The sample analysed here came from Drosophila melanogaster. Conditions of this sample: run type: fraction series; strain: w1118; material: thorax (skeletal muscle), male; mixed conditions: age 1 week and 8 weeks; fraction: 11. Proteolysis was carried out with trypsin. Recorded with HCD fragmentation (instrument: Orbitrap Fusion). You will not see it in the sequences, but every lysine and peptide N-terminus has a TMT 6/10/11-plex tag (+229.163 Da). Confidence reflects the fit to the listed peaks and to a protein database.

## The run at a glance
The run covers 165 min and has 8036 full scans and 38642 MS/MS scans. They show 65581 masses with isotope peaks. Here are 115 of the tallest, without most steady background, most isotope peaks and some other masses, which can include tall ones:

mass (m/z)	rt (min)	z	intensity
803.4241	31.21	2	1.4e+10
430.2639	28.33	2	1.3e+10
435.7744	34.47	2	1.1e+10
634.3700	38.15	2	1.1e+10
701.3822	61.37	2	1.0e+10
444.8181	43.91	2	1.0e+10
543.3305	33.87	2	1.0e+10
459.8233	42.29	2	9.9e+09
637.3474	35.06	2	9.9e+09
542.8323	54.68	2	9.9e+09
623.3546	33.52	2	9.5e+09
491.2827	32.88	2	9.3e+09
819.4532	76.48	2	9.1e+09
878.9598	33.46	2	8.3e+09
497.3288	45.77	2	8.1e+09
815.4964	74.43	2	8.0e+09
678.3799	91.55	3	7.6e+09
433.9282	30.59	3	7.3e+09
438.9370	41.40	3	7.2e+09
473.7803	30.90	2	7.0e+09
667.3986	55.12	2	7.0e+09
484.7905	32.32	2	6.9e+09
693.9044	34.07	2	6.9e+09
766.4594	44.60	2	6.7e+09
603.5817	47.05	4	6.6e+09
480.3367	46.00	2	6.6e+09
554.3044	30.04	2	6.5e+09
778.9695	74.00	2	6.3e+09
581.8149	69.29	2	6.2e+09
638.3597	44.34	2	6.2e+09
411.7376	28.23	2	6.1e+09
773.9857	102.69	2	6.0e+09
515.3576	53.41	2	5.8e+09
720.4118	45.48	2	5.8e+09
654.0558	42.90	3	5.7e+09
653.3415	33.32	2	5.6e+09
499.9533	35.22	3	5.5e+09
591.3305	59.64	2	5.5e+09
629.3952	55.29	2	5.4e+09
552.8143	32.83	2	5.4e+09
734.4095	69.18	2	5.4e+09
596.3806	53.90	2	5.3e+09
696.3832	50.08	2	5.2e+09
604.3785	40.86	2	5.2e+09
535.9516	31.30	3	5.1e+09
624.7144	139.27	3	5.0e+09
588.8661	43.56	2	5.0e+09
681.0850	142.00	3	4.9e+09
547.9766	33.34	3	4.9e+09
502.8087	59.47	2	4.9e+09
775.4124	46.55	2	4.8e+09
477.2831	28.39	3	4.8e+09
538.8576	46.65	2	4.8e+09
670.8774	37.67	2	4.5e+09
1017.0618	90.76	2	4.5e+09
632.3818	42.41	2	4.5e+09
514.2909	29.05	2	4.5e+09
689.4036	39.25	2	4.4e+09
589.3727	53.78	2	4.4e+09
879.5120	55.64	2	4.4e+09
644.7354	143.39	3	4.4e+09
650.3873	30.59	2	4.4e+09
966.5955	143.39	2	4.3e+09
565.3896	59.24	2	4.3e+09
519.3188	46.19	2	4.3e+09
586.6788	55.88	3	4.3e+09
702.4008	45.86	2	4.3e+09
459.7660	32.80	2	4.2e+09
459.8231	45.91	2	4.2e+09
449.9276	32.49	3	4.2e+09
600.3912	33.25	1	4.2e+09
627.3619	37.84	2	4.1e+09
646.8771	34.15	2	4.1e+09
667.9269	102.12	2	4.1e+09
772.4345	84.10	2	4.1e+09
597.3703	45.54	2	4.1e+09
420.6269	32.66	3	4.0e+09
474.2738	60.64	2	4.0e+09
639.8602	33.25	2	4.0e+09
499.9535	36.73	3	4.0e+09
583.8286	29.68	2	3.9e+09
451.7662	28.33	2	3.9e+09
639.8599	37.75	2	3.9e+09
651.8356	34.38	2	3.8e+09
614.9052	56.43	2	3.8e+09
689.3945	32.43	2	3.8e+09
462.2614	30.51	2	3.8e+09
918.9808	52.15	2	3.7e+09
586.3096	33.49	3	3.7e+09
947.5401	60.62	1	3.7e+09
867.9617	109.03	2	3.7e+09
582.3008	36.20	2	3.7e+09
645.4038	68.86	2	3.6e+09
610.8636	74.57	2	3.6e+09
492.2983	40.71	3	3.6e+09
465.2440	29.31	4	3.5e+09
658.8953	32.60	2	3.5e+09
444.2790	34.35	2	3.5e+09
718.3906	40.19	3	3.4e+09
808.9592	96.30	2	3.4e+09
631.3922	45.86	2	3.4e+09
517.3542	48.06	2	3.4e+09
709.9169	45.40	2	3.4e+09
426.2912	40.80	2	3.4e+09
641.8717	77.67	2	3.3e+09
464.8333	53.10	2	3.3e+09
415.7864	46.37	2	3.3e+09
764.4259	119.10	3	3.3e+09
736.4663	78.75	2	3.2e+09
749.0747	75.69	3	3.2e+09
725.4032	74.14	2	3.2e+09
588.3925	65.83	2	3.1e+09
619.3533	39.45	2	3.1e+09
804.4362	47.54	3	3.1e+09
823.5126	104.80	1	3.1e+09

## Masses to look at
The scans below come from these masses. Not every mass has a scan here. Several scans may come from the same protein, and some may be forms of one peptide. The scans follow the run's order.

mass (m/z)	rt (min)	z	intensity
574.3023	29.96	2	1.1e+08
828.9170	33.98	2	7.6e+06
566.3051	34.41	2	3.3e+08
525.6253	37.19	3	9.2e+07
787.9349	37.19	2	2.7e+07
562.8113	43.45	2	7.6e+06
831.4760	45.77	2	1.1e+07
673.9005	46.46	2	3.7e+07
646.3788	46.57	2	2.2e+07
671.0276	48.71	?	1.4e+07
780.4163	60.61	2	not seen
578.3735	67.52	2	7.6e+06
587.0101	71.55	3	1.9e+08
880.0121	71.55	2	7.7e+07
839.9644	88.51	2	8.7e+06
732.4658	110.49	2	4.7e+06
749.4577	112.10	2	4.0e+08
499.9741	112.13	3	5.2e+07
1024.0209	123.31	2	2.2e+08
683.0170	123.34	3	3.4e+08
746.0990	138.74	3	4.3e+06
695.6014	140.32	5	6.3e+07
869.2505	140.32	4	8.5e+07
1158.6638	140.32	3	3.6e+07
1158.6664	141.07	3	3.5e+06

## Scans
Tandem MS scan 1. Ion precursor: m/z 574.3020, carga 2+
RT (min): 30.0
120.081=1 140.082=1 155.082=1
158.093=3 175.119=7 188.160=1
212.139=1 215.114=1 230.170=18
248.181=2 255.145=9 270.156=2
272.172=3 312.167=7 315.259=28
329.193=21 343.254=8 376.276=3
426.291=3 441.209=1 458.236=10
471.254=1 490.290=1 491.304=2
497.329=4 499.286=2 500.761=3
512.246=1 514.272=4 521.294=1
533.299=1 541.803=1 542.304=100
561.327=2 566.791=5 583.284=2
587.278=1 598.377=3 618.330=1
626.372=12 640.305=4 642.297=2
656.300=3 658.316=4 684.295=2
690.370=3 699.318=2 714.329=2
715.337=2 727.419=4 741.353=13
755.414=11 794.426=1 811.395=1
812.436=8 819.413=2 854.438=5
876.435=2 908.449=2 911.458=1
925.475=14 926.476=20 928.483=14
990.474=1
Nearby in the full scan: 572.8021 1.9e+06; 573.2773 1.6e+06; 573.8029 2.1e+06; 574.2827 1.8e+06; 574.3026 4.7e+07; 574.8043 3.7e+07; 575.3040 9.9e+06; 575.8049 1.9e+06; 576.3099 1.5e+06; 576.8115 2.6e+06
Interpreted peaks:
mz,ion
542.304,precursor-CH4SO++
315.259,a1
329.193,y3
230.170,intact tag
741.353,y7-CH4SO
626.372,b4-CH4SO
755.414,b5-CH4SO
458.236,y4
255.145,y2-NH3
343.254,b1
812.436,b6-CH4SO
312.167,y3-NH3
175.119,y1
497.329,b3-CH4SO
658.316,y6
640.305,y6-H2O
426.291,b2-CH4SO
158.093,y1-NH3
272.172,y2
690.370,b4
819.413,b5
876.435,b6
561.327,b3
441.209,y4-NH3
490.290,b2
587.278,y5
Candidates, best first:
1) IM[Oxidation]AEEGPR (99%)

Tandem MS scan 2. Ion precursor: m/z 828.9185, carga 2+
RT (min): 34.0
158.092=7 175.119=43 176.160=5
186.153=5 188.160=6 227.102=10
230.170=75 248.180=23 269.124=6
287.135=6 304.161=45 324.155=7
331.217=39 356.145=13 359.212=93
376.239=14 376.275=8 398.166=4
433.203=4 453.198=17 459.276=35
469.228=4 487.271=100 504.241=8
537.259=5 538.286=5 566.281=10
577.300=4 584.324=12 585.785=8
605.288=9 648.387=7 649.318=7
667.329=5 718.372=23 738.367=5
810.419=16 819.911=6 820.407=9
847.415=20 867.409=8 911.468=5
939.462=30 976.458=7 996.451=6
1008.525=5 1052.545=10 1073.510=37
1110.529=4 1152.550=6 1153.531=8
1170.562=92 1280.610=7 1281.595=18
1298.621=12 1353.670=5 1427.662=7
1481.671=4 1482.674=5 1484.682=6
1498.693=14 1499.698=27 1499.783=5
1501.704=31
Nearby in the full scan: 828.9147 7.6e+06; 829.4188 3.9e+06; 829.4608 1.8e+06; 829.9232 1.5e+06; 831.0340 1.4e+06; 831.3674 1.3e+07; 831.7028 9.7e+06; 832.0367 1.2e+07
Interpreted peaks:
mz,ion
487.271,b2
359.212,b1
1170.562,y10
230.170,intact tag
304.161,y2
175.119,y1
331.217,a1
1073.510,y9
459.276,a2
939.462,b6
718.372,y6
847.415,y7
1281.595,y11-NH3
453.198,int(PPEE)
810.419,b5
356.145,int(PEE)
1298.621,y11
584.324,b3
566.281,int(PPEEL)
1052.545,b7
227.102,int(PE)
605.288,y5
820.407,precursor-NH3++
504.241,y4
585.785,y10++
1153.531,y10-NH3
324.155,int(PPE)
158.092,y1-NH3
976.458,y8
1280.610,y11-H2O
287.135,y2-NH3
1152.550,y10-H2O
819.911,precursor-H2O++
667.329,int(PPEELT)
1353.670,b10
537.259,y9++
911.468,a6
469.228,int(PEEL)
433.203,y3
Candidates, best first:
1) EQPPEELTAEER (99%)

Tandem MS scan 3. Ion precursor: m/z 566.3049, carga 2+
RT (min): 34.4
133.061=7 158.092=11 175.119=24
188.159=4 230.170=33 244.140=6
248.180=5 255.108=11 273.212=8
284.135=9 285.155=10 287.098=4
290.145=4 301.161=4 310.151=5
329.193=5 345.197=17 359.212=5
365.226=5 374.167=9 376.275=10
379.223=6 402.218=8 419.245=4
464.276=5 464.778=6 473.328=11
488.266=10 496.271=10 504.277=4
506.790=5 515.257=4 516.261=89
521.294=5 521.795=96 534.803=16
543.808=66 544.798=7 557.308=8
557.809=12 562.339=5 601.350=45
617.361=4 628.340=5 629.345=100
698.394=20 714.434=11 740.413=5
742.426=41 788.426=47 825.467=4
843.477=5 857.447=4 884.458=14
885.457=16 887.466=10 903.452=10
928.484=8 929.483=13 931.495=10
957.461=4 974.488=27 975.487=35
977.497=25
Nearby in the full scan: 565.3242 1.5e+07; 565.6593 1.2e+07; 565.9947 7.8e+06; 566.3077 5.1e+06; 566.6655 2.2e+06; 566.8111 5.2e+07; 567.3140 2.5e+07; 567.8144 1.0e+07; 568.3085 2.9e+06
Interpreted peaks:
mz,ion
230.170,intact tag
175.119,y1
158.092,y1-NH3
557.308,precursor-H2O++
329.193,y3
Candidates, best first:
1) IMAEEGPR (90%)

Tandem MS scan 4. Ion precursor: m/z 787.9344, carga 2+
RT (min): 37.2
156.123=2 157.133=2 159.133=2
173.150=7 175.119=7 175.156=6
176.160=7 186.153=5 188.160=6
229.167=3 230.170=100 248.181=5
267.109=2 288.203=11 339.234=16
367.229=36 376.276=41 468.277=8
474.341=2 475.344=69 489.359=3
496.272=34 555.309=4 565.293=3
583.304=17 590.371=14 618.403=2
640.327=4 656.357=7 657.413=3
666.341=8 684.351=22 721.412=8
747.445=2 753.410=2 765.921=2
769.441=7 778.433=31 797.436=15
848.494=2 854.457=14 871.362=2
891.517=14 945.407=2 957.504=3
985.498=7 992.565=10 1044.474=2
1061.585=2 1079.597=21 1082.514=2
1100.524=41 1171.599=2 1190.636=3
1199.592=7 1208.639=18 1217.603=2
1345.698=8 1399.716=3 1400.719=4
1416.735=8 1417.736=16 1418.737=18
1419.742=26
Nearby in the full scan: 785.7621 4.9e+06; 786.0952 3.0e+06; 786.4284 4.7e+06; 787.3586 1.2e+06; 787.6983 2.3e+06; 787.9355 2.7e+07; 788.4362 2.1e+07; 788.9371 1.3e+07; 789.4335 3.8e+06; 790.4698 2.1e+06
Interpreted peaks:
mz,ion
230.170,intact tag
475.344,y2
376.276,y1
1100.524,b8
367.229,b1
496.272,b2
778.433,y5
684.351,b4
1079.597,y8
1208.639,y9
583.304,b3
339.234,a1
797.436,b5
854.457,b6
891.517,y6
590.371,y3
992.565,y7
666.341,b4-H2O
721.412,y4
468.277,a2
769.441,a5
656.357,a4
985.498,b7
1199.592,b9
555.309,a3
1190.636,y9-H2O
957.504,a7
565.293,b3-H2O
1082.514,b8-H2O
1061.585,y8-H2O
1171.599,a9
Candidates, best first:
1) HESTLGMDVK (99%)

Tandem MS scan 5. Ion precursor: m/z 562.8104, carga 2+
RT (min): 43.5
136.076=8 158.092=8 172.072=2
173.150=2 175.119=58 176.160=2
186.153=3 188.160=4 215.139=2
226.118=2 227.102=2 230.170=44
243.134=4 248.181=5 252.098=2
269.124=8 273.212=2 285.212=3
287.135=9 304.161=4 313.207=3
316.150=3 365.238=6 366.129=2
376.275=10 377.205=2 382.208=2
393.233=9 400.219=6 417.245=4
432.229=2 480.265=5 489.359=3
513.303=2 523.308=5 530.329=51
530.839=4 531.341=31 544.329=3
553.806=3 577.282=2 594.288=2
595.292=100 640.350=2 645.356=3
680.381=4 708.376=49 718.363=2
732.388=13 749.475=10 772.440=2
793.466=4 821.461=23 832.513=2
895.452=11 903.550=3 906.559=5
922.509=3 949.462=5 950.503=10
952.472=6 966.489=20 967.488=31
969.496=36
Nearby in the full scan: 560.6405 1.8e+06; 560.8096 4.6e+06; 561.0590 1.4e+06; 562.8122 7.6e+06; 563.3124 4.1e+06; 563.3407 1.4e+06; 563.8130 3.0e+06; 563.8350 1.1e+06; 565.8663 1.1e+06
Interpreted peaks:
mz,ion
595.292,b3
175.119,y1
530.329,y4
708.376,b4
230.170,intact tag
821.461,b5
732.388,y6
950.503,b6
393.233,b1
287.135,y2-NH3
158.092,y1-NH3
136.076,immonium Y
365.238,a1
400.219,y3-NH3
480.265,b2
417.245,y3
243.134,int(LE)
304.161,y2
680.381,a4
793.466,a5
316.150,int(SDI)
645.356,y5
553.806,precursor-H2O++
922.509,a6
215.139,int(LE-CO)
577.282,b3-H2O
513.303,y4-NH3
Candidates, best first:
1) YSDILER (99%)

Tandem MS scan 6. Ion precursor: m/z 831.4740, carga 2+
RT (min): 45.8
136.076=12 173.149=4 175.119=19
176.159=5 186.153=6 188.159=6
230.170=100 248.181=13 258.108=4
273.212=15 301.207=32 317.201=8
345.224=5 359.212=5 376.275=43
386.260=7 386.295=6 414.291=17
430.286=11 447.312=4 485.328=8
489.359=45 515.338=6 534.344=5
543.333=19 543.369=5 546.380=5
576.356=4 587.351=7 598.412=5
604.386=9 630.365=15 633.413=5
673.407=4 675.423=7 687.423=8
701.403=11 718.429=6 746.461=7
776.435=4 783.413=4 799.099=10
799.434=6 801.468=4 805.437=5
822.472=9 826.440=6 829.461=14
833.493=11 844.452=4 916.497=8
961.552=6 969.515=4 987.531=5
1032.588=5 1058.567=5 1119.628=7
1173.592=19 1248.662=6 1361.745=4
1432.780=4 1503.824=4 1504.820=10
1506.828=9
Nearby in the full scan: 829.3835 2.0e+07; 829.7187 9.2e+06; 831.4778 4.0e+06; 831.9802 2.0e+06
Interpreted peaks:
mz,ion
230.170,intact tag
489.359,y2
376.275,y1
301.207,b1
1173.592,b10
543.333,b3
414.291,b2
273.212,a1
630.365,b4
829.461,b6
701.403,b5
833.493,y6
822.472,precursor-H2O++
604.386,y3
916.497,b7
675.423,y4
746.461,y5
1119.628,y9
386.295,a2
961.552,y7
515.338,a3
1248.662,y10
987.531,b8
1058.567,b9
1032.588,y8
673.407,a5
1361.745,y11
801.468,a6
258.108,int(AAD)
969.515,b8-H2O
Candidates, best first:
1) AIESAQSAADLK (99%)

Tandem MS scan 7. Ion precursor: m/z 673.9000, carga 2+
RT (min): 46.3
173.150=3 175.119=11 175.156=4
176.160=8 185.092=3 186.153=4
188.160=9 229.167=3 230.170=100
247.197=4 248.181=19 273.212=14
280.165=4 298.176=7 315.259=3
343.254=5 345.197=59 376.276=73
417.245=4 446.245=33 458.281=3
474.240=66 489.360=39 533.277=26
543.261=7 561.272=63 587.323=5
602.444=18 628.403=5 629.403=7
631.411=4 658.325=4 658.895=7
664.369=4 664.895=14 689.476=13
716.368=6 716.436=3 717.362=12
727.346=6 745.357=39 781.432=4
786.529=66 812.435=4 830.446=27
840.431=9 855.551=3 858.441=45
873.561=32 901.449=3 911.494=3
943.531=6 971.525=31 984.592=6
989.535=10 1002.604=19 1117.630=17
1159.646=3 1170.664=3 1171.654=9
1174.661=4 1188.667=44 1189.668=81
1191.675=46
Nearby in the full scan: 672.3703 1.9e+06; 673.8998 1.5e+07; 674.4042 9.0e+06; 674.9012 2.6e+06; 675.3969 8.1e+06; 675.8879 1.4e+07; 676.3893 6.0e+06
Interpreted peaks:
mz,ion
230.170,intact tag
376.276,y1
786.529,y5
474.240,b2
561.272,b3
345.197,b1
858.441,b6
745.357,b5
489.360,y2
446.245,a2
873.561,y6
971.525,b7
830.446,a6
533.277,a3
1002.604,y7
602.444,y3
664.895,precursor-H2O++
689.476,y4
717.362,a5
840.431,b6-H2O
298.176,int(PSL)
543.261,b3-H2O
727.346,b5-H2O
943.531,a7
984.592,y7-H2O
658.325,b4
280.165,int(PSL-H2O)
185.092,int(SP)
855.551,y6-H2O
Candidates, best first:
1) DESPSLLK (99%)

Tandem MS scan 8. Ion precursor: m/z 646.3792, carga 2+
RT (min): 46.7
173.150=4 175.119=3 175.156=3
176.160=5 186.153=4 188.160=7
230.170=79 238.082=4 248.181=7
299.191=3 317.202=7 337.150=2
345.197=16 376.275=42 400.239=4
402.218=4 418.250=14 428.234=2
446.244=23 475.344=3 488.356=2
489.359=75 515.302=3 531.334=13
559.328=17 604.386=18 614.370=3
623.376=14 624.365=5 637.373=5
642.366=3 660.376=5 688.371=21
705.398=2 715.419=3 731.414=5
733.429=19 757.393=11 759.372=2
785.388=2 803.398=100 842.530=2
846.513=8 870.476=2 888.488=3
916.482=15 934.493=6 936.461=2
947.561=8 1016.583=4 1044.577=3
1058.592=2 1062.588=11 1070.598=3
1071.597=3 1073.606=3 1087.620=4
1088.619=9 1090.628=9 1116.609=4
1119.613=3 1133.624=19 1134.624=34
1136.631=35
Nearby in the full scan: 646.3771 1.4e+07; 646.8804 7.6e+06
Interpreted peaks:
mz,ion
230.170,intact tag
376.275,y1
446.244,b2
688.371,b4
733.429,y4
604.386,y3
559.328,b3
345.197,b1
916.482,b6
418.250,a2
531.334,a3
846.513,y5
947.561,y6
317.202,a1
660.376,a4
637.373,precursor-H2O++
888.488,a6
475.344,y2
715.419,y4-H2O
428.234,b2-H2O
Candidates, best first:
1) DTLEEVK (90%)

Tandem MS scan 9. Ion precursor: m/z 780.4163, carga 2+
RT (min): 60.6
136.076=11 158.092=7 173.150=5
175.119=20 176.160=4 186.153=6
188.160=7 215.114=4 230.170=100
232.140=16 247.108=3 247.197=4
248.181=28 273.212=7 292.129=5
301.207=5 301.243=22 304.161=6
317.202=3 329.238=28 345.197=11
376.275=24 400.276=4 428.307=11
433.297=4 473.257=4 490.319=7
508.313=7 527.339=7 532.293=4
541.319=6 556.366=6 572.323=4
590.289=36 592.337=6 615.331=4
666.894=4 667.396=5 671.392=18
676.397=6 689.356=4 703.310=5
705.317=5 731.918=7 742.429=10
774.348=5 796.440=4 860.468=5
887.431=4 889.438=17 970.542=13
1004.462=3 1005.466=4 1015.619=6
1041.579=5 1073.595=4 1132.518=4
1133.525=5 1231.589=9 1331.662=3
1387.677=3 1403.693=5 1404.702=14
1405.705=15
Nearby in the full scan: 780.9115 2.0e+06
Interpreted peaks:
mz,ion
230.170,intact tag
590.289,y6
329.238,b1
301.243,a1
175.119,y1
671.392,b4
889.438,y9
232.140,y2
970.542,b7
428.307,b2
742.429,b5
1231.589,y12
158.092,y1-NH3
556.366,b3
1041.579,b8
705.317,y7
1133.525,y11 isotope
1132.518,y11
215.114,y2-NH3
1005.466,y10 isotope
1004.462,y10
Candidates, best first:
1) VVQDALDAASEGR (99%)

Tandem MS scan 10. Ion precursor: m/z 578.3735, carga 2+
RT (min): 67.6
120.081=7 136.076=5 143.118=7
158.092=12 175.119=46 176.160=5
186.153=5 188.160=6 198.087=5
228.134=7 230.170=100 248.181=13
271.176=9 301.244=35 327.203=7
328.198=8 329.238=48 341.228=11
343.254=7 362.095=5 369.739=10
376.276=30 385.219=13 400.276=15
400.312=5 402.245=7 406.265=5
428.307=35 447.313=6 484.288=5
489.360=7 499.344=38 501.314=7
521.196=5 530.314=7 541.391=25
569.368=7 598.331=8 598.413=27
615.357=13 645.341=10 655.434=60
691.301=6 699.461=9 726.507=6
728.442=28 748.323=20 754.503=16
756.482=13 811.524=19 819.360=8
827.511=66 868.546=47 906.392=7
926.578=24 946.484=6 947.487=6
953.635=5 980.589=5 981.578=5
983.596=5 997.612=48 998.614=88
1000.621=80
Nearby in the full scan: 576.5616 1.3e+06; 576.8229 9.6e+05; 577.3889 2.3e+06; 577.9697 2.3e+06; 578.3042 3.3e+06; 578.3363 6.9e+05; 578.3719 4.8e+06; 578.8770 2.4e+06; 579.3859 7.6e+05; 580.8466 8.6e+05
Interpreted peaks:
mz,ion
230.170,intact tag
827.511,y8
655.434,b4
329.238,b1
868.546,b7
175.119,y1
301.244,a1
428.307,b2
728.442,y7
541.391,b3
811.524,b6
754.503,b5
385.219,y4-NH3
615.357,y6
158.092,y1-NH3
271.176,y2-NH3
598.331,y6-NH3
328.198,y3-NH3
327.203,int(VLN)
501.314,y5
402.245,y4
228.134,int(LN)
569.368,precursor-H2O++
726.507,a5
400.312,a2
484.288,y5-NH3
Candidates, best first:
1) VVLNVGGIR (99%)

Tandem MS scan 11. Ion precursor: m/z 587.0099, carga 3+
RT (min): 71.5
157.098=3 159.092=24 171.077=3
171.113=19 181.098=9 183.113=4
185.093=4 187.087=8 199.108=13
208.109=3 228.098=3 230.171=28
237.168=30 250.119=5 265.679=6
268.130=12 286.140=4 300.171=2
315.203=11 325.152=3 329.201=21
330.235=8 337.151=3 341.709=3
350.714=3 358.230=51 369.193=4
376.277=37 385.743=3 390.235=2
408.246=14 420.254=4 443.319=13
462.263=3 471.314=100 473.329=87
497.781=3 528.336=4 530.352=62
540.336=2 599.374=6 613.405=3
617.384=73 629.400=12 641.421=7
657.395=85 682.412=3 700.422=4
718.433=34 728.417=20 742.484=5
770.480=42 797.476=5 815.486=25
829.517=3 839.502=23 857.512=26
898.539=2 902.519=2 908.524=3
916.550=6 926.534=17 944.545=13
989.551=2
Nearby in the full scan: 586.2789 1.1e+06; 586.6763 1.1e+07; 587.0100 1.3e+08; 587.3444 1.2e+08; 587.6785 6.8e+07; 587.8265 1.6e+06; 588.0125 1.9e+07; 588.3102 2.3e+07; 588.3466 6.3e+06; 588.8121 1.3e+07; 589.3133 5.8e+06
Interpreted peaks:
mz,ion
471.314,b2
473.329,y2
657.395,b3
617.384,y4
530.352,y3
358.230,b1
770.480,b4
376.277,y1
718.433,y5
237.168,y2++
230.171,intact tag
857.512,b5
815.486,y6
159.092,immonium W
839.502,b5-H2O
171.113,int(PT-CO)
926.534,b6-H2O
408.246,y6++
443.319,a2
944.545,b6
199.108,int(PT)
268.130,int(SPT-H2O)
629.400,a3
181.098,int(PT-H2O)
330.235,a1
916.550,a6
265.679,y3++
599.374,y4-H2O
742.484,a4
797.476,y6-H2O
700.422,y5-H2O
286.140,int(SPT)
185.093,int(SP)
157.098,int(SP-CO)
829.517,a5
350.714,y5-H2O++
300.171,int(IW)
989.551,y8
902.519,y7
Candidates, best first:
1) QIWLSSPTSGPK (99%)

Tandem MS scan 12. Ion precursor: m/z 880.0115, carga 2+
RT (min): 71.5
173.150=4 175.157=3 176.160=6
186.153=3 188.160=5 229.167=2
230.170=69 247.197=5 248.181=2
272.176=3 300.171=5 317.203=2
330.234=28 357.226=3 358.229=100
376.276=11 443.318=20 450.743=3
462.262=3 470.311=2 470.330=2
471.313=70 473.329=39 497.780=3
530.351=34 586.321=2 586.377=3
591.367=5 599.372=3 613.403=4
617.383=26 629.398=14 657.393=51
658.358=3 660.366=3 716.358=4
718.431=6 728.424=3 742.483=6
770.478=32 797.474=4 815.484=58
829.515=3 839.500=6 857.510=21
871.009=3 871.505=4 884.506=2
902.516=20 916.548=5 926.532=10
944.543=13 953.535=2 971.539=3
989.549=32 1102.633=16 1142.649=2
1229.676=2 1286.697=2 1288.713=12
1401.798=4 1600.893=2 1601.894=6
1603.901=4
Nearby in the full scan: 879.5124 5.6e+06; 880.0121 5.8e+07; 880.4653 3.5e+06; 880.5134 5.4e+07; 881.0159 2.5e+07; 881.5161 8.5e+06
The same neutral mass as scan 11, at another charge and at about the same time. The peaks in common include scan 11's y1, y2, y3, y4, y5, y6, y7 and y8.
Interpreted peaks:
mz,ion
358.229,b1
471.313,b2
230.170,intact tag
815.484,y6
657.393,b3
473.329,y2
530.351,y3
989.549,y8
770.478,b4
330.234,a1
617.383,y4
857.510,b5
443.318,a2
902.516,y7
1102.633,y9
629.398,a3
944.543,b6
1288.713,y10
376.276,y1
926.532,b6-H2O
718.431,y5
742.483,a4
839.500,b5-H2O
300.171,int(IW)
916.548,a6
871.505,precursor-NH3++
1401.798,y11
797.474,y6-H2O
971.539,y8-H2O
871.009,precursor-H2O++
272.176,int(IW-CO)
829.515,a5
599.372,y4-H2O
1286.697,b10
1142.649,b8
884.506,y7-H2O
1229.676,b9
Candidates, best first:
1) QIWLSSPTSGPK (99%)

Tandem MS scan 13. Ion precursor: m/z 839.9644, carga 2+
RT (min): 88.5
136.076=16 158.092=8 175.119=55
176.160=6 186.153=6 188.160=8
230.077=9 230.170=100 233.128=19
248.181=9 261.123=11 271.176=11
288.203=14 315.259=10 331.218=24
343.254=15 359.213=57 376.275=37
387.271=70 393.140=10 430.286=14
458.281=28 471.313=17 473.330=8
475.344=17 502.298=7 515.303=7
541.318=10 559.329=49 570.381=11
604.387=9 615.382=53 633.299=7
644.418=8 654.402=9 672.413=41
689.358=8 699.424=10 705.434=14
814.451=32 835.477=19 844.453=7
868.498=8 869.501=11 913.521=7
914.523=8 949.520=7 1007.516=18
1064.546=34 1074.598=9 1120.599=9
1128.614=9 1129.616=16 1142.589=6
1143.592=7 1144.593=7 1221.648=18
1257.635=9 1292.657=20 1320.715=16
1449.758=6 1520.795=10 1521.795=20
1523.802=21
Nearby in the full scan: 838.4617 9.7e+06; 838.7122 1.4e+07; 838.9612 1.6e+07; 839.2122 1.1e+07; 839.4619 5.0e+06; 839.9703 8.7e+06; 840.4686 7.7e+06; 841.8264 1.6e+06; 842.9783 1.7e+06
Interpreted peaks:
mz,ion
230.170,intact tag
387.271,y3
359.213,b1
175.119,y1
615.382,y5
559.329,b3
672.413,b4
1064.546,b7
458.281,b2
331.218,a1
1292.657,b9
835.477,b5
1007.516,y8
1221.648,y10
1320.715,y11
136.076,immonium Y
430.286,a2
288.203,y2
271.176,y2-NH3
541.318,b3-H2O
393.140,int(YND)
1120.599,y9
654.402,b4-H2O
230.077,int(ND)
158.092,y1-NH3
644.418,a4
949.520,b6
502.298,y4
844.453,y7
Candidates, best first:
1) EVTIYNDIDVLR (99%)

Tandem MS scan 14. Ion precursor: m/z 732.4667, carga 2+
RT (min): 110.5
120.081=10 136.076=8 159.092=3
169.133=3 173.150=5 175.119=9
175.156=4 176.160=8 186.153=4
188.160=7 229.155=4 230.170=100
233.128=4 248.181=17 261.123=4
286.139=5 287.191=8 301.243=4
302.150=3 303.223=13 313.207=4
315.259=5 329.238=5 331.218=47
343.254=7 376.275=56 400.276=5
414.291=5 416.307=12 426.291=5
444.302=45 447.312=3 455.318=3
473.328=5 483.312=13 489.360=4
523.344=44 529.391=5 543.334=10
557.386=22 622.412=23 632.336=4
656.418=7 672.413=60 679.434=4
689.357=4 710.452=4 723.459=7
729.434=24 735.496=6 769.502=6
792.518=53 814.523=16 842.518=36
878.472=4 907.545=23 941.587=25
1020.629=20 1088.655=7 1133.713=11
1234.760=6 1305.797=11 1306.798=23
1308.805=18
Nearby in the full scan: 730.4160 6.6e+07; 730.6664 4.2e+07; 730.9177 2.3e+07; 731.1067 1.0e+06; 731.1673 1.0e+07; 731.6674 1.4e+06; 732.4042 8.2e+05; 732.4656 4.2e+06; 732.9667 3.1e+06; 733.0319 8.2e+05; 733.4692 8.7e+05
Interpreted peaks:
mz,ion
230.170,intact tag
672.413,b4
376.275,y1
792.518,y5
331.218,b1
444.302,b2
523.344,y2
842.518,b6
941.587,b7
729.434,b5
622.412,y3
907.545,y6
557.386,b3
1020.629,y7
814.523,a6
303.223,a1
416.307,a2
1133.713,y8
120.081,immonium F
1088.655,b8
723.459,precursor-H2O++
735.496,y4
529.391,a3
286.139,int(IDG)
426.291,b2-H2O
Candidates, best first:
1) TIIDGLVFK (99%)

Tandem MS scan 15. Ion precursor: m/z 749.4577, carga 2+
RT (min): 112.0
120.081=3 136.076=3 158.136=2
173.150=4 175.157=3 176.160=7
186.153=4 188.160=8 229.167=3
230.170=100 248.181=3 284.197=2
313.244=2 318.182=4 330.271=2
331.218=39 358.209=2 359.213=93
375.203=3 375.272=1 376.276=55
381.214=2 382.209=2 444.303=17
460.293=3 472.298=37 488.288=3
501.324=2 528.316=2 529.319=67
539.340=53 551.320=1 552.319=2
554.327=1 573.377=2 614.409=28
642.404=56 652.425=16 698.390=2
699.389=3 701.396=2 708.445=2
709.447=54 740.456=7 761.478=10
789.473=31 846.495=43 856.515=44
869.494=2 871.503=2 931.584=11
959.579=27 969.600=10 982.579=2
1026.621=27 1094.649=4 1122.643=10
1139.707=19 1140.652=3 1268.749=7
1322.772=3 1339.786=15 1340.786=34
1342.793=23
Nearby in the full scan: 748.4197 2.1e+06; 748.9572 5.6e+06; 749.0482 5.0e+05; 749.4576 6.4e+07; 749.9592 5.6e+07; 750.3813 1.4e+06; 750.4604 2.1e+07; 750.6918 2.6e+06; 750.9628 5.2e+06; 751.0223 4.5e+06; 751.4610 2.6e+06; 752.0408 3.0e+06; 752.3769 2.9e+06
Interpreted peaks:
mz,ion
230.170,intact tag
359.213,b1
529.319,b3
642.404,b4
376.276,y1
709.447,y4
539.340,y2
856.515,y5
846.495,b6
331.218,a1
472.298,b2
789.473,b5
614.409,a4
1026.621,y7
959.579,b7
1139.707,y8
444.303,a2
652.425,y3
931.584,a7
761.478,a5
969.600,y6
1122.643,b8
740.456,precursor-H2O++
318.182,int(GLF)
1094.649,a8
136.076,immonium Y
120.081,immonium F
375.203,int(GLFG)
501.324,a3
284.197,int(LGL)
Candidates, best first:
1) ELGLFGLYK (99%)

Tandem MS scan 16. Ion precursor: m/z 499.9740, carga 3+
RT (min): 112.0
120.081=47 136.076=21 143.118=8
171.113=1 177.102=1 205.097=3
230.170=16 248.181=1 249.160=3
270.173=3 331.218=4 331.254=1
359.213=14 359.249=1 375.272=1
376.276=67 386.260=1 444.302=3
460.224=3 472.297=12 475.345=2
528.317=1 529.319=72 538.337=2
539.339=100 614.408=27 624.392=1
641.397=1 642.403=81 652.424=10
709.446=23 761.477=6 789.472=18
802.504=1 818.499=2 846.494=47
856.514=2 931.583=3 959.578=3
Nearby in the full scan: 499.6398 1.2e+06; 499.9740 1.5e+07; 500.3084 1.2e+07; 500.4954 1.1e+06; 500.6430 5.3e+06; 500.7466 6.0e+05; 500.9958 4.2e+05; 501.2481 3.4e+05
The same neutral mass as scan 15, in a different charge state and at about the same time. Shared peaks include scan 15's b5, b6, b7, y1, y2, y3, y4 and y5.
Interpreted peaks:
mz,ion
539.339,y2
642.403,b4
529.319,b3
376.276,y1
846.494,b6
120.081,immonium F
614.408,a4
709.446,y4
136.076,immonium Y
789.472,b5
230.170,intact tag
359.213,b1
472.297,b2
652.424,y3
143.118,int(LG-CO)
761.477,a5
331.218,a1
270.173,y2++
444.302,a2
959.578,b7
205.097,int(FG)
931.583,a7
856.514,y5
818.499,a6
177.102,int(FG-CO)
171.113,int(LG)
359.249,y1-NH3
624.392,b4-H2O
Candidates, best first:
1) ELGLFGLYK (99%)

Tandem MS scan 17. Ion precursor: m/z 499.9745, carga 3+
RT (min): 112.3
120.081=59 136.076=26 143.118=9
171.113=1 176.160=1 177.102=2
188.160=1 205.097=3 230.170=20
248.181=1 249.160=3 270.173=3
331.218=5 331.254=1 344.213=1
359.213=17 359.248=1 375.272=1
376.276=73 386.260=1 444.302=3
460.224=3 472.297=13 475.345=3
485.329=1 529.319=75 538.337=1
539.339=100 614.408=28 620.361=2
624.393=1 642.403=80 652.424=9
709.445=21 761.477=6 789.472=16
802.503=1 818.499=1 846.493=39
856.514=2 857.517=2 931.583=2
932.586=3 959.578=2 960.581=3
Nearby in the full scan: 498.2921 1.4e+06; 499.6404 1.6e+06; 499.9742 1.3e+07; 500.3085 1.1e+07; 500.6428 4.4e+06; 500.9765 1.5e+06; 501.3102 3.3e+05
The same neutral mass as scan 15, at another charge and at about the same time. Shared peaks include scan 15's b5, b6, b7, y1, y2, y3, y4 and y5.
Interpreted peaks:
mz,ion
539.339,y2
642.403,b4
529.319,b3
376.276,y1
120.081,immonium F
846.493,b6
614.408,a4
136.076,immonium Y
709.445,y4
230.170,intact tag
359.213,b1
789.472,b5
472.297,b2
652.424,y3
143.118,int(LG-CO)
761.477,a5
331.218,a1
444.302,a2
205.097,int(FG)
270.173,y2++
959.578,b7
931.583,a7
856.514,y5
177.102,int(FG-CO)
818.499,a6
171.113,int(LG)
359.248,y1-NH3
624.393,b4-H2O
Candidates, best first:
1) ELGLFGLYK (99%)

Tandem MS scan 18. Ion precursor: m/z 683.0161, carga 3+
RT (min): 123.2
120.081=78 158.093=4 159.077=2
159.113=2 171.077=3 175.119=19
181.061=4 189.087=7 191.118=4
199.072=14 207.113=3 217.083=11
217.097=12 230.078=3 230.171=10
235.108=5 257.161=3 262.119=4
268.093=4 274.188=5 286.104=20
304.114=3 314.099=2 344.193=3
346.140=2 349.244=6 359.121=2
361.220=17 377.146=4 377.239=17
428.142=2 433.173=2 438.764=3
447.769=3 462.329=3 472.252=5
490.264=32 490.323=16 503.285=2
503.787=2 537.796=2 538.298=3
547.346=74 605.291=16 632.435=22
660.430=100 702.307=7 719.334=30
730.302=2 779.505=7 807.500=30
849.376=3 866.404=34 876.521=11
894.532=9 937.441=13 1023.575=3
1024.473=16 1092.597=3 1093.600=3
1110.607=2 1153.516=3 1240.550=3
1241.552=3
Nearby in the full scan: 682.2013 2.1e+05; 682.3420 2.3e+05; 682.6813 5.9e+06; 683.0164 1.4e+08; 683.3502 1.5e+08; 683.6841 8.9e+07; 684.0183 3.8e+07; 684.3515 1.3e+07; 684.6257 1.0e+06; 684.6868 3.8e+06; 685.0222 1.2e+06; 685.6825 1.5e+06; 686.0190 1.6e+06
Interpreted peaks:
mz,ion
660.430,b4
120.081,immonium F
547.346,b3
866.404,y7
490.264,y4
719.334,y6
807.500,b5
632.435,a4
286.104,int(SES-H2O)
175.119,y1
377.239,b1
361.220,y3
490.323,b2
605.291,y5
1024.473,y9
199.072,int(SE-H2O)
937.441,y8
217.097,int(FS-H2O)
217.083,int(SE)
876.521,b6-H2O
230.171,intact tag
894.532,b6
779.505,a5
702.307,y6-NH3
189.087,int(SE-CO)
349.244,a1
235.108,int(FS)
472.252,y4-H2O
274.188,y2
262.119,int(FN)
377.146,int(FND)
158.093,y1-NH3
1093.600,b8-H2O isotope
230.078,int(ND)
257.161,y2-NH3
1092.597,b8-H2O
1023.575,b7
1241.552,y11 isotope
304.114,int(SES)
849.376,y7-NH3
344.193,y3-NH3
462.329,a2
207.113,int(FS-CO)
1153.516,y10
1240.550,y11
359.121,int(NDE)
1110.607,b8
159.077,int(SA)
Candidates, best first:
1) FLGLFSESAFNDESVR (99%)

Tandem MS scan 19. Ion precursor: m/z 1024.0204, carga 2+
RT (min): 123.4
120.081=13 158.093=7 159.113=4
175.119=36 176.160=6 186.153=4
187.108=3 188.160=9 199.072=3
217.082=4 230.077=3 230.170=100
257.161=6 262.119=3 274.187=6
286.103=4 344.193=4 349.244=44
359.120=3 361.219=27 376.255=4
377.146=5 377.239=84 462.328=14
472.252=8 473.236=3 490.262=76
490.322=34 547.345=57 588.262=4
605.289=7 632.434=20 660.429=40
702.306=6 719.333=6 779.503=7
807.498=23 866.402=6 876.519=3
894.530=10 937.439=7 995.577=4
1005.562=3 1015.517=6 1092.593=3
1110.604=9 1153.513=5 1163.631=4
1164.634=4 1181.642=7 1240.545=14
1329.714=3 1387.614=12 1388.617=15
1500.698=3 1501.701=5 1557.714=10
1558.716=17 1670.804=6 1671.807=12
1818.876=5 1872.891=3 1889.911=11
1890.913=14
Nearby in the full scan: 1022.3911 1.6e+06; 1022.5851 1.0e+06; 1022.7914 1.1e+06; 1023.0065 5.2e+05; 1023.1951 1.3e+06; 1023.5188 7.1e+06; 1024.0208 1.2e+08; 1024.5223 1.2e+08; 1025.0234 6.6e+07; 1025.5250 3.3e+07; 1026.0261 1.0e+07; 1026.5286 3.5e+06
Same neutral mass as scan 18, in a different charge state and at about the same time. Shared peaks include that scan's y3, y4, y5, y6, y7, y8, y10 and y11.
Interpreted peaks:
mz,ion
230.170,intact tag
377.239,b1
490.262,y4
547.345,b3
349.244,a1
660.429,b4
175.119,y1
490.322,b2
361.219,y3
807.498,b5
632.434,a4
1558.716,y14 isotope
1388.617,y12 isotope
1240.545,y11
462.328,a2
120.081,immonium F
1671.807,y15 isotope
1387.614,y12
1557.714,y14
894.530,b6
1110.604,b8
472.252,y4-H2O
158.093,y1-NH3
605.289,y5
937.439,y8
779.503,a5
1181.642,b9
1670.804,y15
257.161,y2-NH3
702.306,y6-NH3
719.333,y6
274.187,y2
866.402,y7
1015.517,precursor-NH3++
1501.701,y13 isotope
377.146,int(FND)
1153.513,y10
159.113,int(SV-CO)
344.193,y3-NH3
588.262,y5-NH3
1164.634,b9-H2O isotope
1163.631,b9-H2O
217.082,int(SE)
230.077,int(ND)
1092.593,b8-H2O
1500.698,y13
187.108,int(SV)
262.119,int(FN)
1005.562,b7-H2O
199.072,int(SE-H2O)
876.519,b6-H2O
473.236,y4-NH3
359.120,int(NDE)
Candidates, best first:
1) FLGLFSESAFNDESVR (99%)

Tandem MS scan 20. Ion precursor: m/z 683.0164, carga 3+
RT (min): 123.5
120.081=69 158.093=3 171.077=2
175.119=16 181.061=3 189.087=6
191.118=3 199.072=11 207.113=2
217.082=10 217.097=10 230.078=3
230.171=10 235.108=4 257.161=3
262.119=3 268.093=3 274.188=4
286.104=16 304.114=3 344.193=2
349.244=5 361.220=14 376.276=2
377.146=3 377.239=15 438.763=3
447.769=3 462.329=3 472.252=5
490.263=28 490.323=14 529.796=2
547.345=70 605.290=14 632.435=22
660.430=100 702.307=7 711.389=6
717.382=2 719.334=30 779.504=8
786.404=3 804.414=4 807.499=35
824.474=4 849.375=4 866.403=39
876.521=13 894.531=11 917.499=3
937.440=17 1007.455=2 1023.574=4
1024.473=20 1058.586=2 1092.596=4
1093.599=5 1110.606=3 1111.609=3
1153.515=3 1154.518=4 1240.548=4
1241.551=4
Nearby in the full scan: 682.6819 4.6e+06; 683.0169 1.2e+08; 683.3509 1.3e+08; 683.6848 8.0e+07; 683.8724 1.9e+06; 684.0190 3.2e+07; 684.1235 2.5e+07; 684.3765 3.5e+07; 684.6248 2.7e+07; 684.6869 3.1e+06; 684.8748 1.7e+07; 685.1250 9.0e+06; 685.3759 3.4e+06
Same precursor as scan 18 and at about the same time. The peaks in common include scan 18's y4, y5, y6, y7, y8, y9, y10 and y11.
Interpreted peaks:
mz,ion
660.430,b4
547.345,b3
120.081,immonium F
866.403,y7
807.499,b5
719.334,y6
490.263,y4
632.435,a4
1024.473,y9
937.440,y8
286.104,int(SES-H2O)
175.119,y1
377.239,b1
361.220,y3
605.290,y5
490.323,b2
876.521,b6-H2O
199.072,int(SE-H2O)
894.531,b6
217.097,int(FS-H2O)
230.171,intact tag
217.082,int(SE)
779.504,a5
702.307,y6-NH3
189.087,int(SE-CO)
1093.599,b8-H2O isotope
349.244,a1
472.252,y4-H2O
1092.596,b8-H2O
235.108,int(FS)
1023.574,b7
1241.551,y11 isotope
1154.518,y10 isotope
849.375,y7-NH3
1240.548,y11
274.188,y2
1153.515,y10
262.119,int(FN)
377.146,int(FND)
158.093,y1-NH3
230.078,int(ND)
257.161,y2-NH3
462.329,a2
304.114,int(SES)
1111.609,b8 isotope
1110.606,b8
344.193,y3-NH3
207.113,int(FS-CO)
1007.455,y9-NH3
Candidates, best first:
1) FLGLFSESAFNDESVR (99%)

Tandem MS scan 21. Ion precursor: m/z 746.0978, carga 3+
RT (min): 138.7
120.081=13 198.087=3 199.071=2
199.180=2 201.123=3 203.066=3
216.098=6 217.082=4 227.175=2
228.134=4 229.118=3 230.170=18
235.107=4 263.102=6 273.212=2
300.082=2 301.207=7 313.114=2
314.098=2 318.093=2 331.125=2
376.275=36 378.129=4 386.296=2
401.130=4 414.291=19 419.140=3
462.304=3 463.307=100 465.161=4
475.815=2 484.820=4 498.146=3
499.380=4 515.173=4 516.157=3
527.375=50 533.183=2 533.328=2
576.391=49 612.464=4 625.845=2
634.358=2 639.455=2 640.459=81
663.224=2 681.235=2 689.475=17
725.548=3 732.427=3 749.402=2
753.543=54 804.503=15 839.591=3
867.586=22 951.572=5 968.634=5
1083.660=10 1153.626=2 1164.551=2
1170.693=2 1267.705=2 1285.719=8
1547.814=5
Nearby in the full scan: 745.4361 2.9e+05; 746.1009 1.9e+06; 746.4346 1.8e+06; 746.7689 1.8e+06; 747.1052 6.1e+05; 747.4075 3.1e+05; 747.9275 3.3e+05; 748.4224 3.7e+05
Interpreted peaks:
mz,ion
463.307,y2
640.459,b4
753.543,b5
527.375,b3
576.391,y3
376.275,y1
867.586,b6
414.291,b2
230.170,intact tag
689.475,y4
804.503,y5
120.081,immonium F
1083.660,b8
1285.719,b10
301.207,b1
263.102,int(DF)
216.098,int(NT)
1547.814,b12
968.634,b7
951.572,y6
235.107,int(DF-CO)
217.082,int(TD)
612.464,a4
465.161,int(DSDF)
228.134,int(LN)
499.380,a3
378.129,int(DFD)
203.066,int(DS)
725.548,a5
201.123,int(IS)
229.118,int(DL)
198.087,int(NT-H2O)
839.591,a6
419.140,int(TDSD)
199.180,int(LL-CO)
386.296,a2
300.082,int(DSD-H2O)
1153.626,y8
331.125,int(NTD)
273.212,a1
313.114,int(NTD-H2O)
1267.705,b10-H2O
318.093,int(DSD)
227.175,int(LL)
199.071,int(TD-H2O)
1170.693,b9
Candidates, best first:
1) ALLLLNTDSDFDLISK (99%)

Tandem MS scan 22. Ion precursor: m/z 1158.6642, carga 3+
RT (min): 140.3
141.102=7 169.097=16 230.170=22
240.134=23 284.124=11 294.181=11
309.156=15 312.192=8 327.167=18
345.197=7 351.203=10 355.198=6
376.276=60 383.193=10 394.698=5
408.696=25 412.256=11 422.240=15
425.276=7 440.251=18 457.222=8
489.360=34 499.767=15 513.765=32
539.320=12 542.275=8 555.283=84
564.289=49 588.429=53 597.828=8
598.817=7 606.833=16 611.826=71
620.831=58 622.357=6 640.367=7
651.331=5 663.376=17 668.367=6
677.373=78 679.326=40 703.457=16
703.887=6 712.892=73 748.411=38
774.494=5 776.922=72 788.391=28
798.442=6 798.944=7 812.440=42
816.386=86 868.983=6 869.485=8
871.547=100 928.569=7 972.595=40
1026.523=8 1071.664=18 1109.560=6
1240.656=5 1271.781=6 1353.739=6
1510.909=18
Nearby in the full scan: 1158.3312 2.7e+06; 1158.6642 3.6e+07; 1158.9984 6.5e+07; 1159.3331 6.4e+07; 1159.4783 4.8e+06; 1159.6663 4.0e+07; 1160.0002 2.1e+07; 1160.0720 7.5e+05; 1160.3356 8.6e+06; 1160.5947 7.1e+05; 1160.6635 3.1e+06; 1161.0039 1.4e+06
Interpreted peaks:
mz,ion
871.547,y6
816.386,b5
555.283,b8-H2O++
677.373,b10++
712.892,b11++
776.922,b13++
611.826,b9-H2O++
376.276,y1
620.831,b9++
588.429,y3
564.289,b8++
812.440,b14++
972.595,y7
679.326,b4
748.411,b12++
489.360,y2
513.765,b7++
788.391,a5
408.696,b5++
240.134,int(PAA)
230.170,intact tag
1071.664,y8
1510.909,y13
327.167,int(PAAS)
440.251,int(PAASL)
169.097,int(PA)
703.457,y4
539.320,int(PAASLV)
294.181,int(PLT-H2O)
284.124,int(PAD)
383.193,int(PADV)
457.222,b6++
869.485,b15++ isotope
1026.523,b7
312.192,int(PLT)
345.197,b1
425.276,int(PLTL)
141.102,int(PA-CO)
868.983,b15++
1271.781,y10
1353.739,b10
703.887,b11-H2O++
1109.560,b8-H2O
668.367,b10-H2O++
1240.656,b9
651.331,a4
774.494,y5
Candidates, best first:
1) DGYNHPLTLLAAGAIAGVPAASLVTPADVIK (99%)

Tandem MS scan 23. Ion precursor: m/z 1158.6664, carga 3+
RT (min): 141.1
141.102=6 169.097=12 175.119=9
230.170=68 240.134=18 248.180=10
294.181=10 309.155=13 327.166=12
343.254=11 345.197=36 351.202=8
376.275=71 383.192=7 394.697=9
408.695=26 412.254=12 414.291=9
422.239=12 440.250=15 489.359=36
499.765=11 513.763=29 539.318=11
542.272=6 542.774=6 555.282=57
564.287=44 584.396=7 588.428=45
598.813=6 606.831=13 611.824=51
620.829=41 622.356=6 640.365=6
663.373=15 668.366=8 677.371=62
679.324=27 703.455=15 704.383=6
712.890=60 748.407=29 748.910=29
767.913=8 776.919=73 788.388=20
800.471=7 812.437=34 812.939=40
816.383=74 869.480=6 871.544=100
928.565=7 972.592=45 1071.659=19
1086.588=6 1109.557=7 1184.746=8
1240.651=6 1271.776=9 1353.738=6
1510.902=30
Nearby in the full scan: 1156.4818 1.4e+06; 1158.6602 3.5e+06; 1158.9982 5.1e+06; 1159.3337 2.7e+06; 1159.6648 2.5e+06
Same precursor as scan 22. The peaks in common include that scan's y2, y3, y4, y6, y7, y8, y10 and y13.
Interpreted peaks:
mz,ion
871.544,y6
816.383,b5
776.919,b13++
376.275,y1
230.170,intact tag
677.371,b10++
712.890,b11++
555.282,b8-H2O++
611.824,b9-H2O++
972.592,y7
588.428,y3
564.287,b8++
620.829,b9++
812.939,b14++ isotope
345.197,b1
489.359,y2
812.437,b14++
1510.902,y13
513.763,b7++
748.910,b12++ isotope
748.407,b12++
679.324,b4
408.695,b5++
788.388,a5
1071.659,y8
240.134,int(PAA)
440.250,int(PAASL)
703.455,y4
169.097,int(PA)
327.166,int(PAAS)
539.318,int(PAASLV)
1271.776,y10
668.366,b10-H2O++
1184.746,y9
767.913,b13-H2O++
1109.557,b8-H2O
383.192,int(PADV)
1353.738,b10
1240.651,b9
141.102,int(PA-CO)
Candidates, best first:
1) DGYNHPLTLLAAGAIAGVPAASLVTPADVIK (99%)

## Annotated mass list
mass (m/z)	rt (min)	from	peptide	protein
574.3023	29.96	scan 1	IM[Oxidation]AEEGPR	Aralar
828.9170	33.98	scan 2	EQPPEELTAEER	Doa
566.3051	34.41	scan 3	IMAEEGPR	Aralar
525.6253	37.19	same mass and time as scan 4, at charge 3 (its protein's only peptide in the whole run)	HESTLGMDVK	RpL29 (rests on one peptide)
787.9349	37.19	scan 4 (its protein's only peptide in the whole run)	HESTLGMDVK	RpL29 (rests on one peptide)
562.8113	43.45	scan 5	YSDILER	Doa
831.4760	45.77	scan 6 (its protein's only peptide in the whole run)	AIESAQSAADLK	Bre1 (rests on one peptide)
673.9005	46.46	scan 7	DESPSLLK	a variant or close relative of Aralar
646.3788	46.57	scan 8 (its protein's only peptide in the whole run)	DTLEEVK	Uncharacterized protein (A1Z9C4) (rests on one peptide)
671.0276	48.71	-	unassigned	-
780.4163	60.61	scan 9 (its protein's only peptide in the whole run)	VVQDALDAASEGR	Mdr50 (rests on one peptide)
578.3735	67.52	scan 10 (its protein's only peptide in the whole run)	VVLNVGGIR	Shaw (rests on one peptide)
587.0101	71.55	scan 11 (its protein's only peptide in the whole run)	QIWLSSPTSGPK	fh (rests on one peptide)
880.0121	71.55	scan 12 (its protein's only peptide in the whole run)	QIWLSSPTSGPK	fh (rests on one peptide)
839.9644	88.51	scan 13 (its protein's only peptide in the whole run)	EVTIYNDIDVLR	bez (rests on one peptide)
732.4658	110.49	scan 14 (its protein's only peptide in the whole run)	TIIDGLVFK	trmt44 (rests on one peptide)
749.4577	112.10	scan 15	ELGLFGLYK	Aralar
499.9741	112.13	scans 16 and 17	ELGLFGLYK	Aralar
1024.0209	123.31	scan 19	FLGLFSESAFNDESVR	Aralar
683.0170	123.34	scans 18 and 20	FLGLFSESAFNDESVR	Aralar
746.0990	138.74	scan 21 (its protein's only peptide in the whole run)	ALLLLNTDSDFDLISK	l(3)80Fj (rests on one peptide)
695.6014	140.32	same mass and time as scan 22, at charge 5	DGYNHPLTLLAAGAIAGVPAASLVTPADVIK	Aralar
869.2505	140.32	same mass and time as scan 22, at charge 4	DGYNHPLTLLAAGAIAGVPAASLVTPADVIK	Aralar
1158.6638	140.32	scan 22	DGYNHPLTLLAAGAIAGVPAASLVTPADVIK	Aralar
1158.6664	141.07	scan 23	DGYNHPLTLLAAGAIAGVPAASLVTPADVIK	Aralar

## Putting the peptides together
- Scans 1, 3, 7, 15, 16, 17, 18, 19, 20, 22 and 23: 5 peptides of Electrogenic aspartate/glutamate antiporter Aralar, mitochondrial (Aralar, Q9VA73) or of its close relatives.
- Scans 2 and 5: 2 peptides of dual-specificity kinase (Doa, Q86B72). These scans cover residues 285-291 and 466-477 of its 1229 residues.